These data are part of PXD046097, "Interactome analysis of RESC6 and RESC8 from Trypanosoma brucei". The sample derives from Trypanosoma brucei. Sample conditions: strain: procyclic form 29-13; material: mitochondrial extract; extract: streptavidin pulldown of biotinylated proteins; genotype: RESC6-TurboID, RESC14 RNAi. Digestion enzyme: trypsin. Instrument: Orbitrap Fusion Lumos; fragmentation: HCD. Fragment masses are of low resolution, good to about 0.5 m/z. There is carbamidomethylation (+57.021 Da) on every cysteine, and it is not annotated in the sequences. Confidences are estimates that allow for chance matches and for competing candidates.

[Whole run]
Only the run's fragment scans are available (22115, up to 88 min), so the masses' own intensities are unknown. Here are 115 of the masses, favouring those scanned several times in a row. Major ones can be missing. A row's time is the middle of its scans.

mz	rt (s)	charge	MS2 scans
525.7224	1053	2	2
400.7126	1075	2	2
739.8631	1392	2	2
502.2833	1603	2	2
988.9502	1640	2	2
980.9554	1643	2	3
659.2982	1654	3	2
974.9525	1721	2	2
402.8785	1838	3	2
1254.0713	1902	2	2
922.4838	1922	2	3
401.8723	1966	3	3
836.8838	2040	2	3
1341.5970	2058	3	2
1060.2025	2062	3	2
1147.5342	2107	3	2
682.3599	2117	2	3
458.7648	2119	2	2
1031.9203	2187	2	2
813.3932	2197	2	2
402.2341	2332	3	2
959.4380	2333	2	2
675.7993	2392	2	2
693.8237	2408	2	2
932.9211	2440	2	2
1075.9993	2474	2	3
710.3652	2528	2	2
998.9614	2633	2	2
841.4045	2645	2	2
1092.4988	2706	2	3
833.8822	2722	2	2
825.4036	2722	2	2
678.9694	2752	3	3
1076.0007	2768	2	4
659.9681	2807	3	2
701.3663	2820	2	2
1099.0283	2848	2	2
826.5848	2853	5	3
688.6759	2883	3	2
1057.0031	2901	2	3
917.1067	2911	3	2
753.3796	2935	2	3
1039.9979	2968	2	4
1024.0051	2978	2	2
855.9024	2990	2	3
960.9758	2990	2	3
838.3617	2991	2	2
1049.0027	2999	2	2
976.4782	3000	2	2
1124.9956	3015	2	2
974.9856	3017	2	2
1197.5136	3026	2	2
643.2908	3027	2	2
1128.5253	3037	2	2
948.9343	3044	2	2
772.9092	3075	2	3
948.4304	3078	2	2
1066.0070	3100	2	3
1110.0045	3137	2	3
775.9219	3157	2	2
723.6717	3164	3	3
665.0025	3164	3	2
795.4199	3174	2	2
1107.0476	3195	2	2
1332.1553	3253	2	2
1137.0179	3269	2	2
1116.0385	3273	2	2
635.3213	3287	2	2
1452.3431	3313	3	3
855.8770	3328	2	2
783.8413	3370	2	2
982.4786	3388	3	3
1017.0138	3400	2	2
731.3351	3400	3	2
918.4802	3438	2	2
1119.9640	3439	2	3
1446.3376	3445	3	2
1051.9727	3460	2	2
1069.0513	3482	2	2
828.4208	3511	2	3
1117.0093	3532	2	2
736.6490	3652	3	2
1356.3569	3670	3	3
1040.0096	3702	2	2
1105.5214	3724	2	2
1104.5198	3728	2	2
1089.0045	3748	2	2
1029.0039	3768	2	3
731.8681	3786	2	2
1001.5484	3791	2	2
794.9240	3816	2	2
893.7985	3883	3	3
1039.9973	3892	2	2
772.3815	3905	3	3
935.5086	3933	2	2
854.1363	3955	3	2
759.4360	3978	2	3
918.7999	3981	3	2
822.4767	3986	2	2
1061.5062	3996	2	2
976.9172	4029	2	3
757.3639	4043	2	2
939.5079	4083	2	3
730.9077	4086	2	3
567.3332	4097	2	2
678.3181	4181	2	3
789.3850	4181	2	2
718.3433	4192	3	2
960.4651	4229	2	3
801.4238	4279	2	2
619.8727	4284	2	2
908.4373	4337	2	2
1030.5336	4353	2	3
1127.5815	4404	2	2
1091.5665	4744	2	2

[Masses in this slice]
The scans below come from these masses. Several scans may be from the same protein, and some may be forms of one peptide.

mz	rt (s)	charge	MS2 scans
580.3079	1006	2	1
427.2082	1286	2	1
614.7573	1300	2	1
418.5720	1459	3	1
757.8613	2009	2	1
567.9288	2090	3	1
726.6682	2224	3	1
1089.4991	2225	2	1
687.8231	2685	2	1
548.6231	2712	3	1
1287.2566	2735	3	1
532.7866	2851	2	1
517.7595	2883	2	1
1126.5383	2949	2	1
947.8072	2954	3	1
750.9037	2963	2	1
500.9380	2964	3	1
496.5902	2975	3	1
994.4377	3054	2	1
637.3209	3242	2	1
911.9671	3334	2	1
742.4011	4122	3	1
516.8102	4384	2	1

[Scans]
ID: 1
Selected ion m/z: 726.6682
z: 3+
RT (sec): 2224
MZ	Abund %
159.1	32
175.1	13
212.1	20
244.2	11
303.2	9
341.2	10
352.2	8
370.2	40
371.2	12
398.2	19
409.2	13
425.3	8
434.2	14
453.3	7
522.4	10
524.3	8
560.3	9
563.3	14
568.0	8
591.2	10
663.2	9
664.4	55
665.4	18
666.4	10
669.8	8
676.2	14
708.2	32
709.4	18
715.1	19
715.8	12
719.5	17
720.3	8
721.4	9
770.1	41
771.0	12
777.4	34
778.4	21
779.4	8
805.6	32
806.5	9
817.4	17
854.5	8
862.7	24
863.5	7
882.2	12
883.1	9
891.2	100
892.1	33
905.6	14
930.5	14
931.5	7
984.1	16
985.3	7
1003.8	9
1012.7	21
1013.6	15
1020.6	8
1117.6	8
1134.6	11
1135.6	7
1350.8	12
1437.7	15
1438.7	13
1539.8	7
Fragment ions:
y1 +R	175.1
y2 +Q	303.2
y3 +M	434.2
y4 +E	563.3
y5 +T	664.4
y6 +I	777.4
y7 +K	905.6
y7²⁺	453.3
y8 +D	1020.6
y9 +N	1134.6
y9²⁺	568.0
y11 +SE	1350.8
y11²⁺	676.2
y12 +S	1437.7
y12²⁺	719.5
y13²⁺ +T	770.1
y14²⁺ +A	805.6
y15²⁺ +N	862.7
y16²⁺ +G	891.2
y17²⁺ +W	984.1
y18²⁺ +G	1012.7
b3 +GPG	212.1
b4 +W	398.2
y9-NH3	1117.6
y16-H2O²⁺	882.2
a4	370.2
imm. W	159.1
y5+i	665.4
y6+i	778.4
y9+i	1135.6
y12+i	1438.7
Suggested sequence: GPGWGNATSSENDKITEMQR, probability 99%
Protein: Uncharacterized protein (Tb10.26.0630, Q389K6)

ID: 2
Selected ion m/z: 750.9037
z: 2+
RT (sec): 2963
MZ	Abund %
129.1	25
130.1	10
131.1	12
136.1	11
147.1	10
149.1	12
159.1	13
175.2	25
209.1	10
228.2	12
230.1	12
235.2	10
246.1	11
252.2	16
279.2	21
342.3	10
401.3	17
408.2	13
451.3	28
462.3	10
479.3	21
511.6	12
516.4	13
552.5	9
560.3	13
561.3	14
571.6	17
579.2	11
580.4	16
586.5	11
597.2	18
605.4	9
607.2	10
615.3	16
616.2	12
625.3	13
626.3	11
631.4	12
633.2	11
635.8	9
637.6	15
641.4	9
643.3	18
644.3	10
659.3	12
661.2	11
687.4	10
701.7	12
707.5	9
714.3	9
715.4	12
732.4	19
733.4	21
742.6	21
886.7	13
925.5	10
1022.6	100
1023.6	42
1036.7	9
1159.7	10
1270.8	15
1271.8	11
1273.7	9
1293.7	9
Fragment ions:
y1 +R	175.2
y3 +LL	401.3
y4 +D	516.4
y5 +D	631.4
y7 +FF	925.5
y8 +P	1022.6
y9 +H	1159.7
y9²⁺	580.4
y10 +N	1273.7
y10²⁺	637.6
y11²⁺ +K	701.7
b2 +VK	228.2
b3 +N	342.3
b4 +H	479.3
b4-NH3	462.3
a4	451.3
y8+i	1023.6
Suggested sequence: VKNHPFFDDLLR, probability 99%
Protein: Uncharacterized protein (Tb10.26.0630, Q389K6)

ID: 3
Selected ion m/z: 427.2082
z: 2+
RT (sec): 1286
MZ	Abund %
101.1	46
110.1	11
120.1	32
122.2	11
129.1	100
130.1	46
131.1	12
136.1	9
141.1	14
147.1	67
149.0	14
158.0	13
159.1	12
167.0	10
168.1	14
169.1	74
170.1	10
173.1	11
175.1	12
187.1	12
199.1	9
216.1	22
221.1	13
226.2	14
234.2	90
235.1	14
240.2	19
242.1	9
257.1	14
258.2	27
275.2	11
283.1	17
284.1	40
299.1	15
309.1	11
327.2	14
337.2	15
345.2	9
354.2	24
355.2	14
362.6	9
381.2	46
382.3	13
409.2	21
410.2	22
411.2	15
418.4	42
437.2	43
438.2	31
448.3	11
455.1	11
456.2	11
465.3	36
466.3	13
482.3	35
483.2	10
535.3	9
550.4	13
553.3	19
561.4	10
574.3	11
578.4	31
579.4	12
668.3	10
Fragment ions:
y1 +K	147.1
y2 +S	234.2
y3 +F	381.2
y4 +T	482.3
y5 +A	553.3
y6 +D	668.3
y1-H2O	129.1
y2-H2O	216.1
y5-H2O	535.3
b2-H2O	168.1
b2-NH3	169.1
b3-H2O	283.1
b3-NH3	284.1
b5-NH3	456.2
a1	101.1
a2	158.0
parent-H2O²⁺	418.4
imm. F	120.1
y3+i	382.3
y4+i	483.2
Suggested sequence: QGDATFSK, probability 99%
Protein: Uncharacterized protein (Tb10.26.0630, Q389K6)

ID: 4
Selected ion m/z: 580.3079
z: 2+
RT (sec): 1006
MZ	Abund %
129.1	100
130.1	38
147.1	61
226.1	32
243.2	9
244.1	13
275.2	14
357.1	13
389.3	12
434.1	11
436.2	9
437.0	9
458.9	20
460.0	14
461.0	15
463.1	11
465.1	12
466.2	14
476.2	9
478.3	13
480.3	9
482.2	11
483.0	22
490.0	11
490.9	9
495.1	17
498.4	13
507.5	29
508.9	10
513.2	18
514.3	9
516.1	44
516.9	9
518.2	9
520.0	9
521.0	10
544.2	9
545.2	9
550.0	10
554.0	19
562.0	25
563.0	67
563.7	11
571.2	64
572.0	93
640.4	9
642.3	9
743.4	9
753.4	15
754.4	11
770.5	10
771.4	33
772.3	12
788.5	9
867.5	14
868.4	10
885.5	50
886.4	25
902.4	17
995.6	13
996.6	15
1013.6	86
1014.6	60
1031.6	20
Fragment ions:
y1 +K	147.1
y2 +K	275.2
y3 +N	389.3
y4 +E	518.2
y7²⁺ +LRE	458.9
y8²⁺ +N	516.1
b2 +EN	244.1
b3 +L	357.1
b5 +RE	642.3
b6 +E	771.4
b7 +N	885.5
b8 +K	1013.6
y1-H2O	129.1
b2-H2O	226.1
b6-H2O	753.4
b7-H2O	867.5
b8-H2O	995.6
b8-NH3	996.6
a6	743.4
parent-H2O²⁺	571.2
b6+i	772.3
b7+i	886.4
b8+i	1014.6
Suggested sequence: ENLREENKK, probability 99%
Protein: Uncharacterized protein (Tb10.26.0630, Q389K6)

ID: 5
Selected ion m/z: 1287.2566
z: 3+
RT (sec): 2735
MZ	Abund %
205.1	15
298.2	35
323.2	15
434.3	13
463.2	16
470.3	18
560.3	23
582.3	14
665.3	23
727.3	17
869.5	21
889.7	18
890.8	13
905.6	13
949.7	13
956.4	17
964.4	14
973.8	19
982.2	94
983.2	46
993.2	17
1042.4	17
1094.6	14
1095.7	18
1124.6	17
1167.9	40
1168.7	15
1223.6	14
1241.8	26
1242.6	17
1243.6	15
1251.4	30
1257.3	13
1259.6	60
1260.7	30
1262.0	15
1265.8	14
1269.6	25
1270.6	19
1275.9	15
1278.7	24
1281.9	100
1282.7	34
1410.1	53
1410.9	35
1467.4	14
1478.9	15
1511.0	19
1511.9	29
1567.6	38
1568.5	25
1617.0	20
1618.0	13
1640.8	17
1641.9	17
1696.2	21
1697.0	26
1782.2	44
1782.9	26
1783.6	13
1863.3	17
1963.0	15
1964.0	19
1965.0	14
Fragment ions:
y3 +MQR	434.3
y7	905.6
y21²⁺	1167.9
y27²⁺	1410.1
y28²⁺ +D	1467.4
y29²⁺ +S	1511.0
y30²⁺ +L	1567.6
y31²⁺ +V	1617.0
y33²⁺ +SA	1696.2
y35²⁺ +GD	1782.2
b2 +HC	298.2
b4 +GD	470.3
b7 +SAV	727.3
b10 +LSD	1042.4
y36³⁺ or b13	1241.8
Suggested sequence: HCGDSAVLSDAGAVADRGPGWGNATSSENDKITEMQR, probability 90%
Protein: Uncharacterized protein (Tb10.26.0630, Q389K6)

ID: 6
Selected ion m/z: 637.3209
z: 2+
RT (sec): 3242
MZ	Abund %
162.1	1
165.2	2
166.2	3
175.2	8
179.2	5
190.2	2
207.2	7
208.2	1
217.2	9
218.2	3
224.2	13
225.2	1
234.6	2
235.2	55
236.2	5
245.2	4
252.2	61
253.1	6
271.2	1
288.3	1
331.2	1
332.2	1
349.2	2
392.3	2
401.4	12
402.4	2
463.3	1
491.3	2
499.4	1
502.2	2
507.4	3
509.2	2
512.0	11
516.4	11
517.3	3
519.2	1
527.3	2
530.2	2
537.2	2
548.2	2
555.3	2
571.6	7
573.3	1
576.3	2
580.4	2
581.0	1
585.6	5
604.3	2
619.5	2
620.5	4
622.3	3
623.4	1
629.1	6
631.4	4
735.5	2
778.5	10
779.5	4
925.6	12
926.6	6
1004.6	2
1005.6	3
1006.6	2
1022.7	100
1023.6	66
Compared with scan 2, this peptide measures about 227.17 Da lighter. Shared peaks include scan 2's y1, y3, y4, y5, y7 and y8. Moved by the same mass: that scan's b4 to 252.2 (b2 here).
Fragment ions:
y1 +R	175.2
y3 +LL	401.4
y4 +D	516.4
y5 +D	631.4
y6 +F	778.5
y7 +F	925.6
y8 +P	1022.7
y8²⁺	512.0
b2 +NH	252.2
y8-NH3	1005.6
b2-NH3	235.2
a2	224.2
y3+i	402.4
y4+i	517.3
y6+i	779.5
y7+i	926.6
y8-NH3+i	1006.6
y8+i	1023.6
Suggested sequence: NHPFFDDLLR, probability 99%
Protein: Uncharacterized protein (Tb10.26.0630, Q389K6)

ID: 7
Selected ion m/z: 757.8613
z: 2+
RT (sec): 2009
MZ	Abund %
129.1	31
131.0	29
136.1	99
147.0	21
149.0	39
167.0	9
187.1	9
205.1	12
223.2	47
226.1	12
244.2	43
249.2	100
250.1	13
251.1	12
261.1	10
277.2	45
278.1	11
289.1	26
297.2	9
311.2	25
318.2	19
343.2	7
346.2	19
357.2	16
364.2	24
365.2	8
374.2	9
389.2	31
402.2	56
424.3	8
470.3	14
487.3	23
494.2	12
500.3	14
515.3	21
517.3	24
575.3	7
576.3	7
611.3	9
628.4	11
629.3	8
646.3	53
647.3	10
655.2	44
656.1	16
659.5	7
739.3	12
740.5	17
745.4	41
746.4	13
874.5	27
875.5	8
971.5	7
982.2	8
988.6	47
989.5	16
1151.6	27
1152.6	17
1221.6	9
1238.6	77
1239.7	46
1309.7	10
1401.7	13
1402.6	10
Fragment ions:
y1 +K	147.0
y2 +N	261.1
y3 +G	318.2
y4 +A	389.2
y5 +Q	517.3
y6 +E	646.3
y7 +V	745.4
y8 +E	874.5
y9 +N	988.6
y10 +Y	1151.6
y11 +S	1238.6
y12 +Y	1401.7
b2 +IY	277.2
b3 +S	364.2
y1-H2O	129.1
y2-NH3	244.2
y5-NH3	500.3
y6-H2O	628.4
y9-NH3	971.5
y11-NH3	1221.6
b3-H2O	346.2
a2	249.2
imm. Y	136.1
b3+i	365.2
y6+i	647.3
y7+i	746.4
y8+i	875.5
y9+i	989.5
y10+i	1152.6
y11+i	1239.7
y12+i	1402.6
Suggested sequence: IYSYNEVEQAGNK, probability 99%
Protein: Uncharacterized protein (Tb10.26.0630, Q389K6)

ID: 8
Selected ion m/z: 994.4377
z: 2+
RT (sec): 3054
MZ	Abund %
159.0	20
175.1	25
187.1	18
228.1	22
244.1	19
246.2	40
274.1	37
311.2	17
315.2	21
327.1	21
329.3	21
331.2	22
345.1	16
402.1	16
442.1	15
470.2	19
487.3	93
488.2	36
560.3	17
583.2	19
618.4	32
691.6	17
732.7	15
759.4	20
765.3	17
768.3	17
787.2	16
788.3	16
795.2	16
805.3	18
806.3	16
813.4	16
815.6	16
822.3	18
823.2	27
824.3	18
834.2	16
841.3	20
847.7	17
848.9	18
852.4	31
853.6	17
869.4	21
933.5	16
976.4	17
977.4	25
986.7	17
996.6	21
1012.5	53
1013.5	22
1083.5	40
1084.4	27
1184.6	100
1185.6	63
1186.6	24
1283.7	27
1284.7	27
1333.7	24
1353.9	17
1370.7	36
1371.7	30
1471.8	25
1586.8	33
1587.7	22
Fragment ions:
y1 +R	175.1
y4 +PSQ	487.3
y5 +M	618.4
y6 +F	765.3
y7 +S	852.4
y8 +C	1012.5
y9 +A	1083.5
y10 +T	1184.6
y11 +V	1283.7
y12 +S	1370.7
y13 +T	1471.8
y14 +D	1586.8
b2 +SW	274.1
b3 +Q	402.1
b9	976.4
y4-NH3	470.2
y15-H2O²⁺	848.9
a2	246.2
imm. W	159.0
y4+i	488.2
y7+i	853.6
y8+i	1013.5
y9+i	1084.4
y10+i	1185.6
y11+i	1284.7
y12+i	1371.7
y14+i	1587.7
Suggested sequence: SWQDTSVTACSFMPSQR, probability 99%
Protein: Piwi-like protein 1 (Tb10.70.5520, Q38C22)

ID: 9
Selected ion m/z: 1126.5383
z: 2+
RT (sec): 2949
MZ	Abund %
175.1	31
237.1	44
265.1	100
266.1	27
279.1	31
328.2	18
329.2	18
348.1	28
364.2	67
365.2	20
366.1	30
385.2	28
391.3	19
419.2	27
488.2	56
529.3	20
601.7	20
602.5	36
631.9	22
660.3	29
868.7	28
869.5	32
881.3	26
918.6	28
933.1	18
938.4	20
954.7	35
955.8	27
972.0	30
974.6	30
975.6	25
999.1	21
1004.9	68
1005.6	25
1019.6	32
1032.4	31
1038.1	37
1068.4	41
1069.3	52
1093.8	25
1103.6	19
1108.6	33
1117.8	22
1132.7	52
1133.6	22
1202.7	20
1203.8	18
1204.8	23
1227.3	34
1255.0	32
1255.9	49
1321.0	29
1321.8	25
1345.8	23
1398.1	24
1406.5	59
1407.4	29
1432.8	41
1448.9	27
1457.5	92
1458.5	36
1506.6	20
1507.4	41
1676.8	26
Fragment ions:
y1 +R	175.1
y9	918.6
y10 +T	1019.6
y11 +L	1132.7
y13 +NV	1345.8
y14 +S	1432.8
y3-NH3	328.2
b10-NH3	1103.6
parent-H2O²⁺	1117.8
y11+i	1133.6
Suggested sequence: CAPTFNESNVLTETNASAAVR, probability 90%
Protein: Piwi-like protein 1 (Tb10.70.5520, Q38C22)

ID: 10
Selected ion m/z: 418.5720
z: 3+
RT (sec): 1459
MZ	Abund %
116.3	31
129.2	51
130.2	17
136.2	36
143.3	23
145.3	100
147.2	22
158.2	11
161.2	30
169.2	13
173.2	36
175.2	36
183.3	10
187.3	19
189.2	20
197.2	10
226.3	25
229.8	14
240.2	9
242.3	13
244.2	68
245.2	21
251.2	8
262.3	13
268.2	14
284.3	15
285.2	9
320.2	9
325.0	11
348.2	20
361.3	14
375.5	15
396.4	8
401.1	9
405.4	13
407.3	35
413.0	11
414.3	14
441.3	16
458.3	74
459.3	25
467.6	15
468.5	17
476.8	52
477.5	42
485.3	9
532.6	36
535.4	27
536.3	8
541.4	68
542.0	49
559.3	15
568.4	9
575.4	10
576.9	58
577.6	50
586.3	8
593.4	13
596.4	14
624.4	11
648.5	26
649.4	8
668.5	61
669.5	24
Fragment ions:
y1 +R	175.2
y2 +S	262.3
y3 +V	361.3
y4 +P	458.3
y6 +PI	668.5
y8²⁺ +QR	476.8
y9²⁺ +E	541.4
y10²⁺ +A	576.9
b2 +TA	173.2
b5 +EQR	586.3
y4-NH3	441.3
a2	145.3
y4+i	459.3
y6+i	669.5
Suggested sequence: TAEQRPIPVSR, probability 99%
Protein: Uncharacterized protein (Tb10.26.0630, Q389K6)

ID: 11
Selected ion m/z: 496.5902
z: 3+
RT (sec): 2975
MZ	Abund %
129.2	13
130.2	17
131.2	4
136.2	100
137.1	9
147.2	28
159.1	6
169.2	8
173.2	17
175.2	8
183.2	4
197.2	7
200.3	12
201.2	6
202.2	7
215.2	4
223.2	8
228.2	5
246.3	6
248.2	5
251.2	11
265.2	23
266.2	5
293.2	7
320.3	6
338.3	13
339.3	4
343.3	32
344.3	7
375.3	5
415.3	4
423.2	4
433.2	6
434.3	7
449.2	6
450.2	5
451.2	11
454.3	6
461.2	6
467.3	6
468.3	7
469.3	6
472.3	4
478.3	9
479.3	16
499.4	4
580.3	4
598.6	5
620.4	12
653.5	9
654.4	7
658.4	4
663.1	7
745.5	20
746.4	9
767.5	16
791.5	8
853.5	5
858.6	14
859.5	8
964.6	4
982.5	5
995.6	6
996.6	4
Fragment ions:
y1 +K	147.2
y2 +V	246.3
y3 +P	343.3
y4 +E	472.3
y5 +W	658.4
y6 +S	745.5
y7 +L	858.6
y8 +H	995.6
y10²⁺ +SI	598.6
b2 +YE	293.2
y1-H2O	129.2
y1-NH3	130.2
y4-H2O	454.3
a2	265.2
imm. Y	136.2
imm. W	159.1
y6+i	746.4
y7+i	859.5
y8+i	996.6
Suggested sequence: YESIHLSWEPVK, probability 99%
Protein: Uncharacterized protein (Tb10.26.0630, Q389K6)

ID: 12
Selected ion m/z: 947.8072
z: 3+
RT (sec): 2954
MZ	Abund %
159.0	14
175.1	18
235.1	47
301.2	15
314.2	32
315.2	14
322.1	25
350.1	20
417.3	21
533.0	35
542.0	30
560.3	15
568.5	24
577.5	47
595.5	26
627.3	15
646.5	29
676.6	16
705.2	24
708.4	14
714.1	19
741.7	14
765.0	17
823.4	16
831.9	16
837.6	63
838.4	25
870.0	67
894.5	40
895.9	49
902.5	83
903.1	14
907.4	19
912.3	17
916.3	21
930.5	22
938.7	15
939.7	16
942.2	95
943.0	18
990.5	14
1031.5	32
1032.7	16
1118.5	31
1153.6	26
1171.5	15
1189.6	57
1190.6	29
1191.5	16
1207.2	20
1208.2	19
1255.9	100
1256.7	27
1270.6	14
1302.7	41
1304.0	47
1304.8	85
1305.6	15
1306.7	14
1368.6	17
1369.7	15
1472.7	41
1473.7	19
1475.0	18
Fragment ions:
y1 +R	175.1
y7	823.4
y8 +A	894.5
y9 +H	1031.5
y10 +S	1118.5
y11 +A	1189.6
y12 +I	1302.7
y13²⁺ +I	708.4
y14 +G	1472.7
y24²⁺	1207.2
y25²⁺ +P	1255.9
y25³⁺	837.6
y26²⁺ +P	1304.0
y26³⁺	870.0
y27³⁺ +P	902.5
b2 +HP	235.1
b13	1270.6
b15²⁺ +VG	714.1
b3-H2O	314.2
b12-H2O	1153.6
b15-H2O²⁺	705.2
y11²⁺ or b6-H2O	595.5
b14-H2O²⁺ or y20-H2O³⁺	676.6
b12 or y11-H2O	1171.5
parent-H2O³⁺	942.2
y11+i	1190.6
y14+i	1473.7
Suggested sequence: HPPPPSSPTTTAVVGIIASHASEEESSR, probability 99%
Protein: Piwi-like protein 1 (Tb10.70.5520, Q38C22)

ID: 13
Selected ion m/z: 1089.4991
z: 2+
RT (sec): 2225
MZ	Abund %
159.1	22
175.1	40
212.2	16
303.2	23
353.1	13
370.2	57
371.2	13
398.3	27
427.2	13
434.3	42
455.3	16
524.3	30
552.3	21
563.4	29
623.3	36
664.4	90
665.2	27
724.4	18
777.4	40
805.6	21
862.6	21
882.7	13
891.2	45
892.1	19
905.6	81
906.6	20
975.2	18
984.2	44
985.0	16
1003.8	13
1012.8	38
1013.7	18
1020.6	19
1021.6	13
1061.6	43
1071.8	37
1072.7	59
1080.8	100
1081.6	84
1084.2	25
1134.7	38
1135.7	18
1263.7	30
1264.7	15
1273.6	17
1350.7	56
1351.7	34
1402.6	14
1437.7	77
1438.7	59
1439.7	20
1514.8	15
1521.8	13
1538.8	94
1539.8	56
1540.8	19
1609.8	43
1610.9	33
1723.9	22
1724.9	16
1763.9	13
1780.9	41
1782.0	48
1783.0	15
Same neutral mass as scan 1, at another charge and at about the same time. Recurring here: scan 1's y9, y11, y12, y14²⁺, y15²⁺, y16²⁺, y17²⁺ and y18²⁺.
Fragment ions:
y1 +R	175.1
y2 +Q	303.2
y3 +M	434.3
y4 +E	563.4
y5 +T	664.4
y6 +I	777.4
y7 +K	905.6
y8 +D	1020.6
y9 +N	1134.7
y10 +E	1263.7
y11 +S	1350.7
y12 +S	1437.7
y13 +T	1538.8
y14 +A	1609.8
y14²⁺	805.6
y15 +N	1723.9
y15²⁺	862.6
y16 +G	1780.9
y16²⁺	891.2
y17²⁺ +W	984.2
y18²⁺ +G	1012.8
b3 +GPG	212.2
b4 +W	398.3
b5 +G	455.3
b13	1273.6
b15 +KI	1514.8
y13-NH3	1521.8
y16-NH3	1763.9
y17-H2O²⁺	975.2
b6-NH3	552.3
b8-NH3	724.4
a5	427.2
parent-H2O²⁺	1080.8
imm. W	159.1
y5+i	665.2
y7+i	906.6
y8+i	1021.6
y9+i	1135.7
y10+i	1264.7
y11+i	1351.7
y12+i	1438.7
y13+i	1539.8
y14+i	1610.9
y15+i	1724.9
y16+i	1782.0
Suggested sequence: GPGWGNATSSENDKITEMQR, probability 99%
Protein: Uncharacterized protein (Tb10.26.0630, Q389K6)

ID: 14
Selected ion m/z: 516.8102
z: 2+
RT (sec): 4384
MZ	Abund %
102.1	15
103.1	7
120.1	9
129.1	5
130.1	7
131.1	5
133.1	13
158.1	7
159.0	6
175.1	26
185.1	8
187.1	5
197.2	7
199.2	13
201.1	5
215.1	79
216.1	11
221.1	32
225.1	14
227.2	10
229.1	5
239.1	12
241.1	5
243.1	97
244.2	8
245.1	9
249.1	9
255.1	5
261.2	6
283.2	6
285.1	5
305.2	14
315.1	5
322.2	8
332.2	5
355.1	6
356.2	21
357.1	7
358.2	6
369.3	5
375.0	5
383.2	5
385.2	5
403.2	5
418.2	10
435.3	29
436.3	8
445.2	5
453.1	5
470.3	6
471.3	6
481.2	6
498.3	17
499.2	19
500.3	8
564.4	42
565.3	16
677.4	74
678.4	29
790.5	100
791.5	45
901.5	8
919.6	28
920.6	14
Fragment ions:
y1 +R	175.1
y2 +F	322.2
y3 +L	435.3
y4 +E	564.4
y5 +L	677.4
y6 +I	790.5
y7 +E	919.6
b2 +LE	243.1
b3 +I	356.2
y1-NH3	158.1
y2-NH3	305.2
y3-NH3	418.2
y7-H2O	901.5
b2-H2O	225.1
a2	215.1
imm. F	120.1
b3+i	357.1
y3+i	436.3
y4+i	565.3
y5+i	678.4
y6+i	791.5
y7+i	920.6
Suggested sequence: LEILELFR, probability 99%
Protein: Piwi-like protein 1 (Tb10.70.5520, Q38C22)

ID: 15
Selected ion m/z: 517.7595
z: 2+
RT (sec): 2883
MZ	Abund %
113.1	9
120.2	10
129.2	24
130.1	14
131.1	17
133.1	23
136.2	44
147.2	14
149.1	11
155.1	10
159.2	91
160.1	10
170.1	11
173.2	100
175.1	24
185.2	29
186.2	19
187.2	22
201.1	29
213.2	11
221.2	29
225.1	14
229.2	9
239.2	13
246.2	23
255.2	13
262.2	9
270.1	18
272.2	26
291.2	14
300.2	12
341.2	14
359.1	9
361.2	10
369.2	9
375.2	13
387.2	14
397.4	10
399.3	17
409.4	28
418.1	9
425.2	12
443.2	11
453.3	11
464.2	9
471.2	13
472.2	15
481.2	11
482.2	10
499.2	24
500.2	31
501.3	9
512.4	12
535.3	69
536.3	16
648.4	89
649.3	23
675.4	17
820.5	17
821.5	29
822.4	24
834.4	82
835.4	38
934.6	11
Fragment ions:
y1 +R	175.1
y2 +A	246.2
y3 +E	375.2
y4 +C	535.3
y5 +L	648.4
y6 +W	834.4
b2 +SL	201.1
b3 +W	387.2
b4 +L	500.2
y2-NH3	229.2
b3-H2O	369.2
a2	173.2
imm. W	159.2
b4+i	501.3
y4+i	536.3
y5+i	649.3
y6+i	835.4
Suggested sequence: SLWLCEAR, probability 99%
Protein: Piwi-like protein 1 (Tb10.70.5520, Q38C22)

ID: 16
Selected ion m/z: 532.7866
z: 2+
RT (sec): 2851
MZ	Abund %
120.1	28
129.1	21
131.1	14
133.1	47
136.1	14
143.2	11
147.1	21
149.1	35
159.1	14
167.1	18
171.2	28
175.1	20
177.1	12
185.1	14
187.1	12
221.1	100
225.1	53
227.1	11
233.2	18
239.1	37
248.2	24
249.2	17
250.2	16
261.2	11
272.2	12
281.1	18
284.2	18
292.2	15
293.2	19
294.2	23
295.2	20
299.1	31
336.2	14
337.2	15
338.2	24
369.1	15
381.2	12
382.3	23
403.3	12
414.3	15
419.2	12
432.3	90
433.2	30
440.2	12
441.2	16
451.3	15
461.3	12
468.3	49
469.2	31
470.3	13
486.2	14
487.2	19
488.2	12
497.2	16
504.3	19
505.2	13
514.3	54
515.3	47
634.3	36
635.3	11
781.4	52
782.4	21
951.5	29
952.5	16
Fragment ions:
y1 +K	147.1
y2 +T	248.2
y4 +PS	432.3
y6 +SD	634.3
y7 +F	781.4
y9 +GL	951.5
b2 +LG	171.2
b3 +L	284.2
y1-H2O	129.1
a2	143.2
a4	403.3
y4-H2O or b4-NH3	414.3
imm. F	120.1
y4+i	433.2
y6+i	635.3
y7+i	782.4
y9+i	952.5
Suggested sequence: LGLFSDPSTK, probability 99%
Protein: tRNA pseudouridine synthase, putative (Tb11.01.1080, Q383Z8)

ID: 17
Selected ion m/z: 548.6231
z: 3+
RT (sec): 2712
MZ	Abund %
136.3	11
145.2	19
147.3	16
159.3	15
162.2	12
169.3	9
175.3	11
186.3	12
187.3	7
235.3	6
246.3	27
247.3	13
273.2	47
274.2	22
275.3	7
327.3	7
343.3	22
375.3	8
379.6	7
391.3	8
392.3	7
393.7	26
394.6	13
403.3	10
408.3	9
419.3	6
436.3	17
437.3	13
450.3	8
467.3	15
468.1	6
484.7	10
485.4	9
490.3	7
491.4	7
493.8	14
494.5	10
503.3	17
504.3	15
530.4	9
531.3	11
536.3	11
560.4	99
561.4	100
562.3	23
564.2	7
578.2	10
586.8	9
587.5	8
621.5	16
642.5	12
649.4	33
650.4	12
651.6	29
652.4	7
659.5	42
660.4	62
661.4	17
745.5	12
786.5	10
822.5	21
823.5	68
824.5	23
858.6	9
Relative to scan 11, this peptide measures about 156.10 Da heavier. Recurring here: scan 11's y1, y2, y3, y6 and y7.
Fragment ions:
y1 +K	147.3
y2 +V	246.3
y3 +P	343.3
y6 +SWE	745.5
y7 +L	858.6
b4	536.3
b5 +I	649.4
b6 +H	786.5
b6²⁺	393.7
b7²⁺ +L	450.3
b8²⁺ +S	493.8
b9²⁺ +W	586.8
b10²⁺ +E	651.6
b10-H2O²⁺	642.5
imm. Y	136.3
imm. W	159.3
b5+i	650.4
Suggested sequence: RYESIHLSWEPVK, probability 99%
Protein: Uncharacterized protein (Tb10.26.0630, Q389K6)

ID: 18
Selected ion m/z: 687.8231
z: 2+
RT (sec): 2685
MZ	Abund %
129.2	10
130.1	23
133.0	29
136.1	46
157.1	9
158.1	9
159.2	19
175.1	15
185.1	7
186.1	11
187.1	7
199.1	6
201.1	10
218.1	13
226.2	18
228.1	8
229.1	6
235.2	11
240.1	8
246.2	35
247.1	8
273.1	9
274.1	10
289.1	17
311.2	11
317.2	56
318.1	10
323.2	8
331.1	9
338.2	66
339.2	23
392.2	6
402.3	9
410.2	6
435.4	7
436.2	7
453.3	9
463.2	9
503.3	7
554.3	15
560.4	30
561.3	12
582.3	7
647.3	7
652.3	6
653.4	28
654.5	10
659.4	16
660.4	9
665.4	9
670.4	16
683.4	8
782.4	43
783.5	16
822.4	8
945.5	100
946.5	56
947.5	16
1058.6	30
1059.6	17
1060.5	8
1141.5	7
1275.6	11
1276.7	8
Fragment ions:
y1 +R	175.1
y2 +Y	338.2
y3 +D	453.3
y4 +T	554.3
y5 +V	653.4
y6 +E	782.4
y7 +Y	945.5
y8 +I	1058.6
y10 +GC	1275.6
b2 +VG	157.1
b3 +C	317.2
y3-H2O	435.4
a2	129.2
a3	289.1
a4	402.3
imm. Y	136.1
y5+i	654.5
y6+i	783.5
y7+i	946.5
y8+i	1059.6
y10+i	1276.7
Suggested sequence: VGCIYEVTDYR, probability 99%
Protein: Piwi-like protein 1 (Tb10.70.5520, Q38C22)

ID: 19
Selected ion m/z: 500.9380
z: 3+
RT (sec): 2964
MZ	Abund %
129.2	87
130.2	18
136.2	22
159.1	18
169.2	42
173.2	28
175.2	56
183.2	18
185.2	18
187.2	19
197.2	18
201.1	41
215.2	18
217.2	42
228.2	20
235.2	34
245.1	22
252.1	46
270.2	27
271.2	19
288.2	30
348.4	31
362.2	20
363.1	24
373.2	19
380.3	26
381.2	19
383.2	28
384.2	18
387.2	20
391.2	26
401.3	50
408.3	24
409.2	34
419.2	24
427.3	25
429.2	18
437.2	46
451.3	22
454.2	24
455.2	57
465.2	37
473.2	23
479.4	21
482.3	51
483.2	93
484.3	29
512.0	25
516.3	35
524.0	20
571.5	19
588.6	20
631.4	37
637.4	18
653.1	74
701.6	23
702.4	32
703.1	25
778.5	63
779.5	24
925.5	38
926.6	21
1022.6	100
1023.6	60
The same neutral mass as scan 2, in a different charge state and at about the same time. The peaks in common include scan 2's y1, y3, y4, y5, y7, y8, y10²⁺ and y11²⁺.
Fragment ions:
y1 +R	175.2
y2 +L	288.2
y3 +L	401.3
y4 +D	516.3
y5 +D	631.4
y6 +F	778.5
y7 +F	925.5
y8 +P	1022.6
y8²⁺	512.0
y10²⁺ +NH	637.4
y11²⁺ +K	701.6
b2 +VK	228.2
b4 +NH	479.4
b6²⁺ +PF	362.2
y2-H2O	270.2
y9-H2O²⁺	571.5
a4	451.3
y6+i	779.5
y7+i	926.6
y8+i	1023.6
Suggested sequence: VKNHPFFDDLLR, probability 99%
Protein: Uncharacterized protein (Tb10.26.0630, Q389K6)

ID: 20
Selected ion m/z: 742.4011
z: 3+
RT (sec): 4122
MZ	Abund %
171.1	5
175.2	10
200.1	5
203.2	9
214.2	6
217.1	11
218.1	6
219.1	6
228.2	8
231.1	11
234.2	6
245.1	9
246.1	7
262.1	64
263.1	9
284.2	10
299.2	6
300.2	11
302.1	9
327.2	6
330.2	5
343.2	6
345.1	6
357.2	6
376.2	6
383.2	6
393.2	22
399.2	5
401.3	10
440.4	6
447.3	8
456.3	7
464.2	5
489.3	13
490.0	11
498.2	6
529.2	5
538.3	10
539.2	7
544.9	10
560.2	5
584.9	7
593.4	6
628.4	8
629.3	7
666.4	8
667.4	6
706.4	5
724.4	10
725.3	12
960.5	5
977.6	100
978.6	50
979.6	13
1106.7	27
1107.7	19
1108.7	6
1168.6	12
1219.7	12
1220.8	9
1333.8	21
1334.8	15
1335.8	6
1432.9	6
Fragment ions:
y1 +R	175.2
y3 +LI	401.3
y4 +H	538.3
y5 +Q	666.4
y8 +PTL	977.6
y8²⁺	489.3
y9 +E	1106.7
y10 +L	1219.7
y11 +N	1333.8
y12 +V	1432.9
b2 +FN	262.1
b3 +M	393.2
y9-H2O²⁺	544.9
b2-NH3	245.1
b3-NH3	376.2
a2	234.2
a4	464.2
y8+i	978.6
y9+i	1107.7
y10+i	1220.8
y11+i	1334.8
Suggested sequence: FNMVATEVNLEPTLQHLIR, probability 99%
Protein: Piwi-like protein 1 (Tb10.70.5520, Q38C22)

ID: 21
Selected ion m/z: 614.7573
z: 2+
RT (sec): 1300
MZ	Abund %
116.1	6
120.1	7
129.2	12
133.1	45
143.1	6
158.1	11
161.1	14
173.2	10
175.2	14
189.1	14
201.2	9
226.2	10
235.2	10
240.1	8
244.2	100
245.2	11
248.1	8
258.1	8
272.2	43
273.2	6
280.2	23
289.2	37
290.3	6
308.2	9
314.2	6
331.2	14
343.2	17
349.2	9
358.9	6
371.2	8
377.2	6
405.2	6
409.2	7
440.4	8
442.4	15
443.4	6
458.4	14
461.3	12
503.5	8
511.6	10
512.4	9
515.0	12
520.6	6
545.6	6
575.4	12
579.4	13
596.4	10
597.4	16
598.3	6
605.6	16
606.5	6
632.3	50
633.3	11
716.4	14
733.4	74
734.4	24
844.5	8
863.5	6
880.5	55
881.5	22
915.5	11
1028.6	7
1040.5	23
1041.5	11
Fragment ions:
y1 +R	175.2
y2 +N	289.2
y4 +GD	461.3
y5 +N	575.4
y6 +G	632.3
y7 +T	733.4
y8 +F	880.5
y9 +C	1040.5
b2 +TS	189.1
b3 +C	349.2
b5 +FT	597.4
y1-NH3	158.1
y2-NH3	272.2
y7-NH3	716.4
y8-NH3	863.5
b3-H2O	331.2
b5-H2O	579.4
a2	161.1
imm. F	120.1
b5+i	598.3
y6+i	633.3
y7+i	734.4
y8+i	881.5
y9+i	1041.5
Suggested sequence: TSCFTGNGDNR, probability 99%
Protein: Uncharacterized protein (Tb10.26.0630, Q389K6)

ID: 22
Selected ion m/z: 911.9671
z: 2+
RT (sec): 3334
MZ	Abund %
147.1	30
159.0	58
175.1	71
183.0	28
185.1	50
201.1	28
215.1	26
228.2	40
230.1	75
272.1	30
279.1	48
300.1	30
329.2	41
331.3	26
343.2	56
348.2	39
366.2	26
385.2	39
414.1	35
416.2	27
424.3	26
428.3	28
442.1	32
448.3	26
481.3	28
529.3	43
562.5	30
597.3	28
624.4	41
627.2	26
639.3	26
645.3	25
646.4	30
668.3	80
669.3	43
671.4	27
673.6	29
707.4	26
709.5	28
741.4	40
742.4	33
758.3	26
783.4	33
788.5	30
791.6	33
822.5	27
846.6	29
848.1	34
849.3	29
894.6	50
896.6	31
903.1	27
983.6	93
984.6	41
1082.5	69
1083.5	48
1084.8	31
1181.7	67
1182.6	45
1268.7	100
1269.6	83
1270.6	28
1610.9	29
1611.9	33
Fragment ions:
y1 +R	175.1
y4 +GTD	448.3
y6 +GY	668.3
y7 +D	783.4
y8 +I	896.6
y9 +S	983.6
y10 +V	1082.5
y11 +V	1181.7
y12 +S	1268.7
y16	1610.9
b5	442.1
b8 +ISV	741.4
y2-H2O	272.1
b5-H2O	424.3
b7-H2O	624.4
b9-H2O	822.5
a2	185.1
parent-H2O²⁺	903.1
y6+i	669.3
y9+i	984.6
y10+i	1083.5
y11+i	1182.6
y12+i	1269.6
y16+i	1611.9
Suggested sequence: VLGGDISVVSIDGYGTDR, probability 99%
Protein: Protein-serine/threonine kinase (Tb11.02.2390, Q385U0)

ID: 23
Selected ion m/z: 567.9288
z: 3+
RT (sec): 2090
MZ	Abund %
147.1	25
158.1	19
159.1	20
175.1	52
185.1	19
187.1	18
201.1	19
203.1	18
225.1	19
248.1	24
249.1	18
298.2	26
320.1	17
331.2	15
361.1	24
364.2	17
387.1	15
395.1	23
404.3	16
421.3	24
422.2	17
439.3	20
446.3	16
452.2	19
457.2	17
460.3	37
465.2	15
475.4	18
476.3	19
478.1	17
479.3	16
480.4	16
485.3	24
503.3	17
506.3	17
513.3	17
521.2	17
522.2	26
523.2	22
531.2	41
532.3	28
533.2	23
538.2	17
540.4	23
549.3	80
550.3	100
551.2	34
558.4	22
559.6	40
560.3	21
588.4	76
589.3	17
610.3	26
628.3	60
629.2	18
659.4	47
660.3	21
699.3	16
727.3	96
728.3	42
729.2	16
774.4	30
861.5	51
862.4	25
Fragment ions:
y1 +R	175.1
y3 +AD	361.1
y4 +V	460.3
y5 +A	531.2
y6 +G	588.4
y7 +A	659.4
y8 +D	774.4
y9 +S	861.5
b2 +HC	298.2
b6	628.3
b7 +V	727.3
b7²⁺	364.2
b10²⁺ +LSD	522.2
y1-NH3	158.1
b4-H2O	452.2
a7	699.3
y6+i	589.3
b6+i	629.2
y7+i	660.3
b7+i	728.3
y9+i	862.4
Suggested sequence: HCGDSAVLSDAGAVADR via the M+1 peak, probability 99%
Protein: Uncharacterized protein (Tb10.26.0630, Q389K6)

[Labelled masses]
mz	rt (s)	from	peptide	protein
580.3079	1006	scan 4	ENLREENKK	Uncharacterized protein (Q389K6)
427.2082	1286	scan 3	QGDATFSK	Uncharacterized protein (Q389K6)
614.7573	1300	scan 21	TSCFTGNGDNR	Uncharacterized protein (Q389K6)
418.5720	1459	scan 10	TAEQRPIPVSR	Uncharacterized protein (Q389K6)
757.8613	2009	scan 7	IYSYNEVEQAGNK	Uncharacterized protein (Q389K6)
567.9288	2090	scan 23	HCGDSAVLSDAGAVADR via the M+1 peak	Uncharacterized protein (Q389K6)
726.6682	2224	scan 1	GPGWGNATSSENDKITEMQR	Uncharacterized protein (Q389K6)
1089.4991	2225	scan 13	GPGWGNATSSENDKITEMQR	Uncharacterized protein (Q389K6)
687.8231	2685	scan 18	VGCIYEVTDYR	Piwi-like protein 1 (Q38C22)
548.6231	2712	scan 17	RYESIHLSWEPVK	Uncharacterized protein (Q389K6)
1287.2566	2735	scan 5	HCGDSAVLSDAGAVADRGPGWGNATSSENDKITEMQR	Uncharacterized protein (Q389K6)
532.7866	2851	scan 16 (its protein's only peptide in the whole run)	LGLFSDPSTK	tRNA pseudouridine synthase, putative (Q383Z8) (rests on one peptide)
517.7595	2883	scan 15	SLWLCEAR	Piwi-like protein 1 (Q38C22)
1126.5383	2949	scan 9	CAPTFNESNVLTETNASAAVR	Piwi-like protein 1 (Q38C22)
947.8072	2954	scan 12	HPPPPSSPTTTAVVGIIASHASEEESSR	Piwi-like protein 1 (Q38C22)
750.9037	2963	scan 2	VKNHPFFDDLLR	Uncharacterized protein (Q389K6)
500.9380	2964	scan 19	VKNHPFFDDLLR	Uncharacterized protein (Q389K6)
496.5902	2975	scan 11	YESIHLSWEPVK	Uncharacterized protein (Q389K6)
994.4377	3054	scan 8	SWQDTSVTACSFMPSQR	Piwi-like protein 1 (Q38C22)
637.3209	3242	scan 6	NHPFFDDLLR	Uncharacterized protein (Q389K6)
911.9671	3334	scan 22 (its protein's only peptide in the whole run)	VLGGDISVVSIDGYGTDR	Protein-serine/threonine kinase (Q385U0) (rests on one peptide)
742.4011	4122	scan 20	FNMVATEVNLEPTLQHLIR	Piwi-like protein 1 (Q38C22)
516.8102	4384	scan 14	LEILELFR	Piwi-like protein 1 (Q38C22)

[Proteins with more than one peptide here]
- Scans 1, 2, 3, 4, 5, 6, 7, 10, 11, 13, 17, 19, 21 and 23: 12 peptides of Uncharacterized protein (Tb10.26.0630, Q389K6). These scans cover residues 22-32, 112-120, 172-184, 189-196, 223-259, 307-318, 410-422 and 476-486 of its 1386 residues.
- Scans 8, 9, 12, 14, 15, 18 and 20: 7 peptides of Piwi-like protein 1 (Tb10.70.5520, Q38C22). These scans cover residues 42-62, 68-75, 393-403, 567-585, 617-641 and 709-736 of its 1102 residues.